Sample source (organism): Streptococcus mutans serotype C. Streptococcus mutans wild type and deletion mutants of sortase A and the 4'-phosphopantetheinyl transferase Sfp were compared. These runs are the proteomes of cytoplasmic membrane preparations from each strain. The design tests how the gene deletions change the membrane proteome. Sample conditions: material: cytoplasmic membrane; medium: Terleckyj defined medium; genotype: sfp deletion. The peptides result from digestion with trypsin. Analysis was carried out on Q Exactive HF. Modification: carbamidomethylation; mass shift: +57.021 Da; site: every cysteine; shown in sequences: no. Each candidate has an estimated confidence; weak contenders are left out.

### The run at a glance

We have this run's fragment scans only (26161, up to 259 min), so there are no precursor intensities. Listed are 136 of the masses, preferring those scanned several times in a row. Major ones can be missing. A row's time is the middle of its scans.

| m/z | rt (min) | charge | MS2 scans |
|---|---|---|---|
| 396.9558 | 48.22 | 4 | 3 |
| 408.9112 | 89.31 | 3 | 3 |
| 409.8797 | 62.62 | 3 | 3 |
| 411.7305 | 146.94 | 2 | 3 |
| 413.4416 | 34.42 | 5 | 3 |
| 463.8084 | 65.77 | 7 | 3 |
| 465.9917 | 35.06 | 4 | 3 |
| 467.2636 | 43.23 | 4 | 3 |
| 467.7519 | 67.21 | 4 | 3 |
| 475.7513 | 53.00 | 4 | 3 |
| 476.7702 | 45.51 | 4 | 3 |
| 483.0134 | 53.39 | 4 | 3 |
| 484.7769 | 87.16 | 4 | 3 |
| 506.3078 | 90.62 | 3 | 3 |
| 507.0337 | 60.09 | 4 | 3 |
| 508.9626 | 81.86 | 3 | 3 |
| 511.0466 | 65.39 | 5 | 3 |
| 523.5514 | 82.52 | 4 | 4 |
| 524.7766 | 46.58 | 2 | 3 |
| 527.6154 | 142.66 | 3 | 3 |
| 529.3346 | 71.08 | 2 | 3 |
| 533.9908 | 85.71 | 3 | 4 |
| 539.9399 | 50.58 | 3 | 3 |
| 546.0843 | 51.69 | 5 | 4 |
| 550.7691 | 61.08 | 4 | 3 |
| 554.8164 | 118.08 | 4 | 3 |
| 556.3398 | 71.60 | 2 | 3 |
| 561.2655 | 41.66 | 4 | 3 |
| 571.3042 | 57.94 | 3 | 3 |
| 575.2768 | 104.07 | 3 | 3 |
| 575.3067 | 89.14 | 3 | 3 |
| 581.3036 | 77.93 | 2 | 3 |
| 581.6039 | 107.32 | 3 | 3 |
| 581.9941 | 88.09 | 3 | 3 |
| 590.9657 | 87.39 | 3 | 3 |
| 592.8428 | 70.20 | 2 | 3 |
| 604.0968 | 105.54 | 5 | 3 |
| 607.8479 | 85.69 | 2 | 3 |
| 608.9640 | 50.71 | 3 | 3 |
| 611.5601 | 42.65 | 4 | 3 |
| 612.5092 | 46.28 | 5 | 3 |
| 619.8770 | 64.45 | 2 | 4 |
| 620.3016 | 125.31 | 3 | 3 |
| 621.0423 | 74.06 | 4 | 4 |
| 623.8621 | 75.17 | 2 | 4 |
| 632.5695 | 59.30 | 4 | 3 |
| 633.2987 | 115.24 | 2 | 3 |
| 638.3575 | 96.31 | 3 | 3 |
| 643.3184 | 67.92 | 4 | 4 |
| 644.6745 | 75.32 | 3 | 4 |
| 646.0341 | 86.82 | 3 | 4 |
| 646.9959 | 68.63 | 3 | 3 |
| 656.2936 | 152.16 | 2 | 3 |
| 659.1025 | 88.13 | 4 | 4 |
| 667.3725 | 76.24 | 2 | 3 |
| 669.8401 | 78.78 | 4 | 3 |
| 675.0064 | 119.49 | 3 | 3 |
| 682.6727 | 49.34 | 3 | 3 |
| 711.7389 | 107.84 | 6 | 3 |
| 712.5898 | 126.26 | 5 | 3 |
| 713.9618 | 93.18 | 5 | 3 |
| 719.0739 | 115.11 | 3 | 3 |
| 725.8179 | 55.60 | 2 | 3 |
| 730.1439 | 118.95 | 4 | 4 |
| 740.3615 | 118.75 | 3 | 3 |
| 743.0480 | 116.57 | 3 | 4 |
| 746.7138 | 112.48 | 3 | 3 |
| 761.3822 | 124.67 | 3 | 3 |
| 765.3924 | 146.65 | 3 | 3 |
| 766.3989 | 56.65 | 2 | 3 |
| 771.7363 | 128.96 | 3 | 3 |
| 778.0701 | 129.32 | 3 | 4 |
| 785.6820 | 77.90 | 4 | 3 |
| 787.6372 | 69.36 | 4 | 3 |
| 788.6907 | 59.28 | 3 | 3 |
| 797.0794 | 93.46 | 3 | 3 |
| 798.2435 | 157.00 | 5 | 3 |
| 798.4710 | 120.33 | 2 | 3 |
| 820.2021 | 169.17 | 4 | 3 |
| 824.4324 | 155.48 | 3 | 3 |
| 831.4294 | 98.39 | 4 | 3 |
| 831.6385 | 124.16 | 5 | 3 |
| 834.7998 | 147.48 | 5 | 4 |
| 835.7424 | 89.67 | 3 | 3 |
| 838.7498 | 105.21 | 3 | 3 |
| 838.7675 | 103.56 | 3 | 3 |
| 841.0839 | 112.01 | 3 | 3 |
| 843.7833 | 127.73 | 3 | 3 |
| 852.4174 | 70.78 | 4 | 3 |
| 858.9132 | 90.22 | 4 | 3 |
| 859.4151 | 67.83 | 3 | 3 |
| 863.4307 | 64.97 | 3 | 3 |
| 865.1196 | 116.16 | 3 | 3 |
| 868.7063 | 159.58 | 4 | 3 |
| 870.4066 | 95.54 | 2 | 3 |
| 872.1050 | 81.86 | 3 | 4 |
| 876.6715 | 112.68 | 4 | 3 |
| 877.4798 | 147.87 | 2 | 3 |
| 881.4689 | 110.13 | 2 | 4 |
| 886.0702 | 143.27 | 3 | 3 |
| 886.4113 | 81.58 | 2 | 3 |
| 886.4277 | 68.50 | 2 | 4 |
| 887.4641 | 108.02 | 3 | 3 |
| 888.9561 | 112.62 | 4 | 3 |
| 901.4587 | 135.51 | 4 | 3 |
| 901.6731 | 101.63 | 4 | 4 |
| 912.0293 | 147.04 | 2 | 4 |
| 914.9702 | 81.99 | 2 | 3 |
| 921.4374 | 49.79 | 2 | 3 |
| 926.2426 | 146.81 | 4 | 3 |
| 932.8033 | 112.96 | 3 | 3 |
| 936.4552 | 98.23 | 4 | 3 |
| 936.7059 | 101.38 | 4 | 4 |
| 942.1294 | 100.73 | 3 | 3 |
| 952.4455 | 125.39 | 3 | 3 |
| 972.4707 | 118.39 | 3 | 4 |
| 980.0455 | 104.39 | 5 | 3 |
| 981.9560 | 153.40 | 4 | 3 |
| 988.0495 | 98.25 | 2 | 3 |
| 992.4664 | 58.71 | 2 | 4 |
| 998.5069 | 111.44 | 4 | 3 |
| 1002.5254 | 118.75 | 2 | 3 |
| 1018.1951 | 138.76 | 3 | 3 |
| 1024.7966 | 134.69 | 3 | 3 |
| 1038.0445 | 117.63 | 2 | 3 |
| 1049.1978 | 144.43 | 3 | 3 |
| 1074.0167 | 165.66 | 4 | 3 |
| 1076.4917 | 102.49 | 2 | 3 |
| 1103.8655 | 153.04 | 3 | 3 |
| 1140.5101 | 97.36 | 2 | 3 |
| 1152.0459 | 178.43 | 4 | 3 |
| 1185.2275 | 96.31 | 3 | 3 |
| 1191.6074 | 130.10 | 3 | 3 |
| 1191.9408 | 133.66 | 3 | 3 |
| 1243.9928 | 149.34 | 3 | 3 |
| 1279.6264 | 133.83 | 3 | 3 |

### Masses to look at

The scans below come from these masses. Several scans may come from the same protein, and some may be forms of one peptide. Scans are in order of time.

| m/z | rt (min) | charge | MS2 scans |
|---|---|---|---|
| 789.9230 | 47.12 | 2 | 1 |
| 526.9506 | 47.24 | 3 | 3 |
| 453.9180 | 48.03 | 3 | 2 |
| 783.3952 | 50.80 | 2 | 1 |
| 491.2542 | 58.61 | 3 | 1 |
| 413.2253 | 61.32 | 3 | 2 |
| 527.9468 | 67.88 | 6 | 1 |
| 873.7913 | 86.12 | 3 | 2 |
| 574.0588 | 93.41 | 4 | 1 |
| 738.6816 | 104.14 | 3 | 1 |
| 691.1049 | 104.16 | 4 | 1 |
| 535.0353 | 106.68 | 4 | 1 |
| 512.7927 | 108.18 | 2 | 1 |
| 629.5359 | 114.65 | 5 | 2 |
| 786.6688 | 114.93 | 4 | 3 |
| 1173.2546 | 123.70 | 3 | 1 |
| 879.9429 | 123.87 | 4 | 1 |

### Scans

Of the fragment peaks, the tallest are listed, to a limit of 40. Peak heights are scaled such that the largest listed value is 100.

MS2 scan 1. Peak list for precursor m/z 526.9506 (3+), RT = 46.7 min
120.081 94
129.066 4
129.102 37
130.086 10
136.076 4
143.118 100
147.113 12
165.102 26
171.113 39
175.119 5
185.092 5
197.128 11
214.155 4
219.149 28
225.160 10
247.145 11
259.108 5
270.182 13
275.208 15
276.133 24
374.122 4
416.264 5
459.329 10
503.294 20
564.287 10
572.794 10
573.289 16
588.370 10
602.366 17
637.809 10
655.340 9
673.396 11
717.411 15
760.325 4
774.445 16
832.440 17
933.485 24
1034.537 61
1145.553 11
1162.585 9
Explained peaks: 147.113: y1 | 275.208: y2 | 459.329: y4 | 588.370: y5 | 717.411: y6 | 832.440: y7 | 933.485: y8 | 1034.537: y9 | 1162.585: y10 | 655.340: y11²⁺ | 171.113: b2 | 270.182: b3 | 129.102: y1-H2O | 130.086: y1-NH3 | 572.794: y10-H2O²⁺ | 573.289: y10-NH3²⁺ | 143.118: a2 | 219.149: internal VF-CO | 247.145: internal VF | 276.133: internal FQ | 374.122: internal DEE | 120.081: F immonium
Best hit: GLVFQTTDEEALKK, 0.99

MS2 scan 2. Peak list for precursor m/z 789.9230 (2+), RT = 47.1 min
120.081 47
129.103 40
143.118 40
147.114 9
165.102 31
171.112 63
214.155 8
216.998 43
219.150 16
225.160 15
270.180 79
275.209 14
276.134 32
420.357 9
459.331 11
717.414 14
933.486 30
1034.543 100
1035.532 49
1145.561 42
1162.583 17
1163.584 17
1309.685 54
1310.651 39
The same neutral mass as scan 1, at another charge and at about the same time. Recurring here: scan 1's b3, y1, y2, y4, y6, y8, y9 and y10.
Explained peaks: 147.114: y1 | 275.209: y2 | 459.331: y4 | 717.414: y6 | 933.486: y8 | 1034.543: y9 | 1162.583: y10 | 1309.685: y11 | 171.112: b2 | 270.180: b3 | 129.103: y1-H2O | 1145.561: y10-NH3 | 143.118: a2 | 276.134: internal FQ | 120.081: F immonium | 1163.584: y10 iso1
Best hit: GLVFQTTDEEALKK, 0.99

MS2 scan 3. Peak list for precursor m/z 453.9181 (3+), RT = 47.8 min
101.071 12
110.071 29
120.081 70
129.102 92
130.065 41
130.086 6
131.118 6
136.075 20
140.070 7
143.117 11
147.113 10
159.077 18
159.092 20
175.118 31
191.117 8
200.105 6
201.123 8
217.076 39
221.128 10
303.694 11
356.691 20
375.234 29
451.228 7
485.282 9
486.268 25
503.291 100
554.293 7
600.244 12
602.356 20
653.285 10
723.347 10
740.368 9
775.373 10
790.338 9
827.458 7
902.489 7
Explained peaks: 175.118: y1 | 375.234: y3 | 503.291: y4 | 602.356: y5 | 902.489: y7 | 485.282: y4-H2O | 486.268: y4-NH3 | 554.293: b5-H2O | 740.368: b6-H2O | 101.071: Q immonium | 159.092: W immonium
Best hit: KTVENWVQSIR, 0.60 or ETVKNWVQSIR, 0.40
Different peptides fit this precursor.

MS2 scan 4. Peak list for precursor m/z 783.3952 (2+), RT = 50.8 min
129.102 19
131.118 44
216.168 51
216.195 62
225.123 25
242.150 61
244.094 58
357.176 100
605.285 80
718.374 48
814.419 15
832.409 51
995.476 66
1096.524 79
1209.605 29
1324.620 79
Explained peaks: 605.285: y5 | 718.374: y6 | 832.409: y7 | 995.476: y8 | 1096.524: y9 | 1209.605: y10 | 1324.620: y11 | 242.150: b2 | 357.176: b3 | 129.102: y1-H2O | 225.123: b2-NH3 | 244.094: internal QD
Best hit: IQDLTYNLSQQDK, 0.99

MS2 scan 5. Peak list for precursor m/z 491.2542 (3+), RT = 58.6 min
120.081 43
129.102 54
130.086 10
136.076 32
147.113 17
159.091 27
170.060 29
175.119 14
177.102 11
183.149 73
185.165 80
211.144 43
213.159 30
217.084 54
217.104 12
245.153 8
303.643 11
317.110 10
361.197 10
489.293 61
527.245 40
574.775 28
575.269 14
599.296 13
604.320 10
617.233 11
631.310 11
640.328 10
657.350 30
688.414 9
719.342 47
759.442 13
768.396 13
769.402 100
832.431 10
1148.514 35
Explained peaks: 147.113: y1 | 489.293: y3 | 245.153: y3²⁺ | 604.320: y4 | 719.342: y5 | 832.431: y6 | 574.775: y9²⁺ | 631.310: y10²⁺ | 211.144: b2 | 640.328: b6 | 129.102: y1-H2O | 130.086: y1-NH3 | 183.149: a2 | 317.110: internal SND | 527.245: internal PLSND | 159.091: W immonium
Best hit: IPLSNDLDDWRK, 0.99

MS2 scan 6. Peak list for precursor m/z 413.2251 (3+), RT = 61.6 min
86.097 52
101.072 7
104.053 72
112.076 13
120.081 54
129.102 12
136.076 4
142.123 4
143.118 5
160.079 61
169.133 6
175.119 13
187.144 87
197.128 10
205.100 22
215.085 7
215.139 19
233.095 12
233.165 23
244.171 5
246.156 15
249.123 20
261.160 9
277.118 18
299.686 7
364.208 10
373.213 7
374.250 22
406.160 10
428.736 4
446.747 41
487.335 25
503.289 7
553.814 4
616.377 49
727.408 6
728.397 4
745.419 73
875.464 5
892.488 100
Explained peaks: 175.119: y1 | 246.156: y2 | 374.250: y3 | 487.335: y4 | 244.171: y4²⁺ | 616.377: y5 | 745.419: y6 | 373.213: y6²⁺ | 892.488: y7 | 446.747: y7²⁺ | 503.289: y8²⁺ | 553.814: y9²⁺ | 233.095: b2 | 299.686: y5-H2O²⁺ | 727.408: y6-H2O | 728.397: y6-NH3 | 364.208: y6-H2O²⁺ | 875.464: y7-NH3 | 215.085: b2-H2O | 205.100: a2 | 187.144: internal TI-CO | 197.128: internal TI-H2O | 215.139: internal TI | 233.165: internal IF-CO | 249.123: internal FE-CO | 261.160: internal IF | 277.118: internal FE | 406.160: internal FEE | 86.097: L/I immonium | 104.053: M immonium | 120.081: F immonium
Best hit: MTIFEELKAR, 0.99

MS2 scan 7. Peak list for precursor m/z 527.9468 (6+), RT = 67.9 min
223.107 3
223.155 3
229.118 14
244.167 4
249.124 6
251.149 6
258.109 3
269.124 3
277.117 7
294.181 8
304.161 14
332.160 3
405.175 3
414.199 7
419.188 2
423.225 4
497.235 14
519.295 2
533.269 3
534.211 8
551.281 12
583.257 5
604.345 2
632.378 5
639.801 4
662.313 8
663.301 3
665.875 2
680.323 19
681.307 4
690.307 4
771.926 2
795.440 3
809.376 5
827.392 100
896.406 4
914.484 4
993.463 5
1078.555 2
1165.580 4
Explained peaks: 304.161: y2 | 419.188: y3 | 534.211: y4 | 662.313: y5 | 809.376: y6 | 896.406: y7 | 993.463: y8 | 497.235: y8²⁺ | 583.257: y10²⁺ | 639.801: y11²⁺ | 251.149: b2 | 771.926: b15²⁺ | 223.155: a2 | 332.160: internal PYA | 690.307: internal PSFKDD
Best hit: HLQLAGHKPYALVGGATGLIGDPSFKDDER, 0.90

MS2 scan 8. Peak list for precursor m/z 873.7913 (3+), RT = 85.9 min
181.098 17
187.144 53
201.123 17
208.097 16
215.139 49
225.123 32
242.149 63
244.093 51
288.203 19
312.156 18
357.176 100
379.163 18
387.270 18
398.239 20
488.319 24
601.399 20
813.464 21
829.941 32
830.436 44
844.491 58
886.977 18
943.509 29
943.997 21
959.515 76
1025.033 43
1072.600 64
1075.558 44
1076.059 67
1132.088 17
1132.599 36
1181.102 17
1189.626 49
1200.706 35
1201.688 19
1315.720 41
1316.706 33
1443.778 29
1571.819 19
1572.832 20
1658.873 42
Compared with scan 4, this peptide measures about 1053.58 Da heavier. Recurring here: scan 4's b2 and b3. Moved by the same mass: that scan's y5 to 1658.873 (y14 here).
Explained peaks: 288.203: y2 | 387.270: y3 | 488.319: y4 | 601.399: y5 | 844.491: y7 | 959.515: y8 | 1072.600: y9 | 1200.706: y10 | 1315.720: y11 | 1443.778: y12 | 1571.819: y13 | 1658.873: y14 | 829.941: y14²⁺ | 943.509: y16²⁺ | 1025.033: y17²⁺ | 1075.558: y18²⁺ | 1132.088: y19²⁺ | 1189.626: y20²⁺ | 242.149: b2 | 357.176: b3 | 1181.102: y20-NH3²⁺ | 225.123: b2-NH3 | 187.144: internal LT-CO | 201.123: internal LS | 215.139: internal LT | 244.093: internal QD | 379.163: internal TYN | 830.436: y14²⁺ iso1 | 1076.059: y18²⁺ iso1 | 1132.599: y19²⁺ iso1 | 1572.832: y13 iso1
Best hit: IQDLTYNLSQQDKIDNELTVIR, 0.99

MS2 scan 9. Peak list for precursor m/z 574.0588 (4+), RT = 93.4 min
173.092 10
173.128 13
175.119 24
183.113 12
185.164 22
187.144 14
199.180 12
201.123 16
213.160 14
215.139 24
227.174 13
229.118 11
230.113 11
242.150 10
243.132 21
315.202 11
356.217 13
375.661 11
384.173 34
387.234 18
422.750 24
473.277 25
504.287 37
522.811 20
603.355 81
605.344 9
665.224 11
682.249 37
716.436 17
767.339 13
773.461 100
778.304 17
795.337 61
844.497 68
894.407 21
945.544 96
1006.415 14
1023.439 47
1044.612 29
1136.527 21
Explained peaks: 175.119: y1 | 504.287: y4 | 603.355: y5 | 716.436: y6 | 773.461: y7 | 387.234: y7²⁺ | 844.497: y8 | 422.750: y8²⁺ | 945.544: y9 | 473.277: y9²⁺ | 1044.612: y10 | 522.811: y10²⁺ | 682.249: b6 | 795.337: b7 | 894.407: b8 | 1023.439: b9 | 1136.527: b10 | 665.224: b6-NH3 | 778.304: b7-NH3 | 1006.415: b9-NH3 | 767.339: a7 | 173.092: internal TA | 173.128: internal VT-CO | 183.113: internal VT-H2O | 185.164: internal IV-CO | 199.180: internal LL-CO | 201.123: internal VT | 213.160: internal IV | 215.139: internal EL-CO | 227.174: internal LL | 229.118: internal VE | 230.113: internal TAG | 242.150: internal AGI | 243.132: internal EL | 356.217: internal ELL
Best hit: SNDNHNIVELLVTAGIVNSKR, 0.90

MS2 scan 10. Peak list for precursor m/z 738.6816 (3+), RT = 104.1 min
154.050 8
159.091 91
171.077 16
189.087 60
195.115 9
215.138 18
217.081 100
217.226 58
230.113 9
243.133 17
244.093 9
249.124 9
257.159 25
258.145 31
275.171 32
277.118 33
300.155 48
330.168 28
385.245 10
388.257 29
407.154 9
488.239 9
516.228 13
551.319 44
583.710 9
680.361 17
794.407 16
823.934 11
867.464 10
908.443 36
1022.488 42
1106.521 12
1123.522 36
Explained peaks: 275.171: y2 | 388.257: y3 | 551.319: y4 | 680.361: y5 | 794.407: y6 | 908.443: y7 | 1022.488: y8 | 1123.522: y9 | 217.081: b2 | 330.168: b3 | 516.228: b5 | 257.159: y2-H2O | 258.145: y2-NH3 | 1106.521: y9-NH3 | 189.087: a2 | 215.138: internal EI-CO | 243.133: internal EI | 244.093: internal NE | 249.124: internal FE-CO | 277.118: internal FE | 300.155: internal IEG | 407.154: internal NEY | 159.091: W immonium
Best hit: SEIEGIFEWTNNNEYLQK, 0.99

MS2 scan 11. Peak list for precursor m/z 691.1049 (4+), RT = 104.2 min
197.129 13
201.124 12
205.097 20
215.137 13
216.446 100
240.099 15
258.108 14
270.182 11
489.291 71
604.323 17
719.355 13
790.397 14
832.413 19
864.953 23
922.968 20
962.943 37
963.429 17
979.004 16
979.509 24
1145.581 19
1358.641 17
Against scan 5, the neutral mass is about 1289.65 Da heavier. The peaks in common include scan 5's y3, y4 and y5.
Explained peaks: 489.291: y3 | 604.323: y4 | 719.355: y5 | 864.953: y14²⁺ | 979.004: y16²⁺ | 1145.581: y18²⁺ | 215.137: b2 | 197.129: b2-H2O | 979.509: y16²⁺ iso1
Best hit: LTEQFWLDTRIPLSNDLDDWRK, 0.90

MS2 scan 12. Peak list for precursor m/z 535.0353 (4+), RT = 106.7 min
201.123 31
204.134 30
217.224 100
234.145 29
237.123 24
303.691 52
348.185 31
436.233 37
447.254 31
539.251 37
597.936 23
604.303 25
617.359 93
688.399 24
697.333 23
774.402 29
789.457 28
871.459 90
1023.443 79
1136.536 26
Compared with scan 9, this peptide measures about 156.09 Da lighter. Shared peaks include that scan's b9 and b10. Moved by the same mass: scan 9's y4 to 348.185 (y3 here), y5 to 447.254 (y4 here), y7 to 617.359 (y6 here), y8 to 688.399 (y7 here), y9 to 789.457 (y8 here).
Explained peaks: 234.145: y2 | 348.185: y3 | 447.254: y4 | 617.359: y6 | 688.399: y7 | 789.457: y8 | 1023.443: b9 | 1136.536: b10 | 201.123: internal VT
Best hit: SNDNHNIVELLVTAGIVNSK, 0.90

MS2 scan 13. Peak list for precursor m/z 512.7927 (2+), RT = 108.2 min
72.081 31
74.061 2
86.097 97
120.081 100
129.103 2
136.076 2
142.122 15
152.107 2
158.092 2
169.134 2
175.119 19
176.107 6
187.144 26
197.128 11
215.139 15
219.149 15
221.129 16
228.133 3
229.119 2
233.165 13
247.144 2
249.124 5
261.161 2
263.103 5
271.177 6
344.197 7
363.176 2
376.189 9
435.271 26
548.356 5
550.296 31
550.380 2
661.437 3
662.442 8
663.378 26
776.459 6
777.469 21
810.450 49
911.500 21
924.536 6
Explained peaks: 175.119: y1 | 435.271: y3 | 550.296: y4 | 663.378: y5 | 810.450: y6 | 911.500: y7 | 215.139: b2 | 158.092: y1-NH3 | 271.177: y2-NH3 | 197.128: b2-H2O | 344.197: b3-H2O | 187.144: a2 | 221.129: internal TF-CO | 229.119: internal ID | 233.165: internal FI-CO | 249.124: internal TF | 261.161: internal FI | 263.103: internal DF | 376.189: internal FID | 74.061: T immonium | 86.097: L/I immonium | 120.081: F immonium
Best hit: ITFIDFLR, 0.99

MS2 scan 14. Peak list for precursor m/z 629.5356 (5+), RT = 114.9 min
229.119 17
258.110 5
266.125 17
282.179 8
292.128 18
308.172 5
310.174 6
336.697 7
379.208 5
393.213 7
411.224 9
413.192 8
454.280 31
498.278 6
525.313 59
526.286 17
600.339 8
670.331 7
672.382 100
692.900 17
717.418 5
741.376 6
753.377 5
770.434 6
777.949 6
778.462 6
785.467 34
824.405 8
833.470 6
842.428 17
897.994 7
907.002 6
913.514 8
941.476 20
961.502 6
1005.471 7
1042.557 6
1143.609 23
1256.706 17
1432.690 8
Explained peaks: 454.280: y4 | 525.313: y5 | 672.382: y6 | 336.697: y6²⁺ | 785.467: y7 | 913.514: y8 | 1042.557: y9 | 1143.609: y10 | 1256.706: y11 | 692.900: y12²⁺ | 777.949: y14²⁺ | 229.119: b2 | 833.470: y15-H2O²⁺ | 897.994: y16-NH3²⁺ | 310.174: b3-H2O | 411.224: b4-H2O | 258.110: internal QE | 266.125: internal AGH | 292.128: internal YQ | 308.172: internal GHI | 379.208: internal AGHI | 413.192: internal FAGH
Best hit: EVVTFVHGQTAYQEAVKITEQLFAGHIK, 0.90

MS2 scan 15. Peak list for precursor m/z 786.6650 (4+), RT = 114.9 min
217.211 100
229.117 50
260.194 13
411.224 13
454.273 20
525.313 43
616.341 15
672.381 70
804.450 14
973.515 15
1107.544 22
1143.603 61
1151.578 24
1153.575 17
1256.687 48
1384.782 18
Same neutral mass as scan 14, at another charge and at about the same time. The peaks in common include scan 14's b2, y4, y5, y6, y10 and y11.
Explained peaks: 260.194: y2 | 454.273: y4 | 525.313: y5 | 672.381: y6 | 1143.603: y10 | 1256.687: y11 | 1384.782: y12 | 229.117: b2 | 411.224: b4-H2O | 1151.578: b11-H2O | 1107.544: b20-NH3²⁺
Best hit: EVVTFVHGQTAYQEAVKITEQLFAGHIK, 0.90

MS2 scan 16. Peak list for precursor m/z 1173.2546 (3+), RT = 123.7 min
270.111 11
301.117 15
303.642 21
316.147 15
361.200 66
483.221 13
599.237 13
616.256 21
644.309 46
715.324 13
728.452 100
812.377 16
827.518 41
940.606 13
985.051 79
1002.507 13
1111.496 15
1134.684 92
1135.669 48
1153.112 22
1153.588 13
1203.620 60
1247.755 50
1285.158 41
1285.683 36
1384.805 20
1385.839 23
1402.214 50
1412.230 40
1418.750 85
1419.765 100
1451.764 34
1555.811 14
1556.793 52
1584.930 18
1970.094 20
Explained peaks: 728.452: y6 | 827.518: y7 | 940.606: y8 | 1134.684: y10 | 1247.755: y11 | 1384.805: y12 | 1584.930: y14 | 985.051: y18²⁺ | 316.147: b3 | 616.256: b6 | 715.324: b7 | 1556.793: b29²⁺ | 599.237: b6-NH3
Best hit: SLDDGQVSFYTGYDPTADSLHLGHLVPILVMR via the M+1 peak, 0.90

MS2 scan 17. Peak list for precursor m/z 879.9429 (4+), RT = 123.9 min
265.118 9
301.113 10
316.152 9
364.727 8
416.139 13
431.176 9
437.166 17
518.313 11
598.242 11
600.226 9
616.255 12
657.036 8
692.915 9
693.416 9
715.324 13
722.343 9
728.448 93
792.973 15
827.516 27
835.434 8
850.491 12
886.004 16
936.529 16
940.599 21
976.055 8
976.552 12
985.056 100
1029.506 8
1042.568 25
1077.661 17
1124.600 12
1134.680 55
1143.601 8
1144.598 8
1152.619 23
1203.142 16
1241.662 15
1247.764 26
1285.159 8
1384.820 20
Explained peaks: 518.313: y4 | 728.448: y6 | 364.727: y6²⁺ | 827.516: y7 | 940.599: y8 | 1077.661: y9 | 1134.680: y10 | 1247.764: y11 | 1384.820: y12 | 692.915: y12²⁺ | 792.973: y14²⁺ | 850.491: y15²⁺ | 886.004: y16²⁺ | 936.529: y17²⁺ | 985.056: y18²⁺ | 657.036: y18³⁺ | 1042.568: y19²⁺ | 1152.619: y21²⁺ | 1203.142: y22²⁺ | 316.152: b3 | 431.176: b4 | 616.255: b6 | 715.324: b7 | 976.055: y18-H2O²⁺ | 1143.601: y21-H2O²⁺ | 598.242: b6-H2O | 265.118: internal YT | 301.113: internal DGQ | 416.139: internal DDGQ | 437.166: internal TGYD | 693.416: y12²⁺ iso1 | 976.552: y18-H2O²⁺ iso1
Best hit: SLDDGQVSFYTGYDPTADSLHLGHLVPILVMR, 0.99

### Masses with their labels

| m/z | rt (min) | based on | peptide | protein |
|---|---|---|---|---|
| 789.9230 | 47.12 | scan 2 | GLVFQTTDEEALKK | tyrS |
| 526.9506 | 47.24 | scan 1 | GLVFQTTDEEALKK | tyrS |
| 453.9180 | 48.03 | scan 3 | KTVENWVQSIR (uncertain) | a variant or close relative of tyrS, if the peptide is right |
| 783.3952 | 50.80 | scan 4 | IQDLTYNLSQQDK | tyrS |
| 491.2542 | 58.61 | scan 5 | IPLSNDLDDWRK | nrdG |
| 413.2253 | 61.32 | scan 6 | MTIFEELKAR | tyrS |
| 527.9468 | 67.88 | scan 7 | HLQLAGHKPYALVGGATGLIGDPSFKDDER | tyrS |
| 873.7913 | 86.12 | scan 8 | IQDLTYNLSQQDKIDNELTVIR | tyrS |
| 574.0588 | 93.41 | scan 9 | SNDNHNIVELLVTAGIVNSKR | tyrS |
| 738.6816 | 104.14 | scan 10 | SEIEGIFEWTNNNEYLQK | nrdG |
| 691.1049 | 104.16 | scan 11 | LTEQFWLDTRIPLSNDLDDWRK | nrdG |
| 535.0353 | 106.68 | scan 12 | SNDNHNIVELLVTAGIVNSK | tyrS |
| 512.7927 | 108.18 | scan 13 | ITFIDFLR | tyrS |
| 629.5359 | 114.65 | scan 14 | EVVTFVHGQTAYQEAVKITEQLFAGHIK | tyrS |
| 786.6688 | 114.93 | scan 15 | EVVTFVHGQTAYQEAVKITEQLFAGHIK | tyrS |
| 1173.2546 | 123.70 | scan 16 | SLDDGQVSFYTGYDPTADSLHLGHLVPILVMR via the M+1 peak | tyrS |
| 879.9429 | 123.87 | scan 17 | SLDDGQVSFYTGYDPTADSLHLGHLVPILVMR | tyrS |

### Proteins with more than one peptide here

- Scans 1, 2, 4, 6, 7, 8, 9, 12, 13, 14, 15, 16 and 17: 10 peptides of Tyrosine--tRNA ligase (tyrS, Q8DS44). These scans cover residues 1-86, 130-137, 300-327, 348-368 and 386-407 of its 418 residues. Scan 3 may belong here too.
- Scans 5, 10 and 11: 3 peptides of Ribonucleoside-diphosphate reductase subunit beta (nrdG, Q8DV43). These scans cover residues 25-46 and 115-132 of its 319 residues.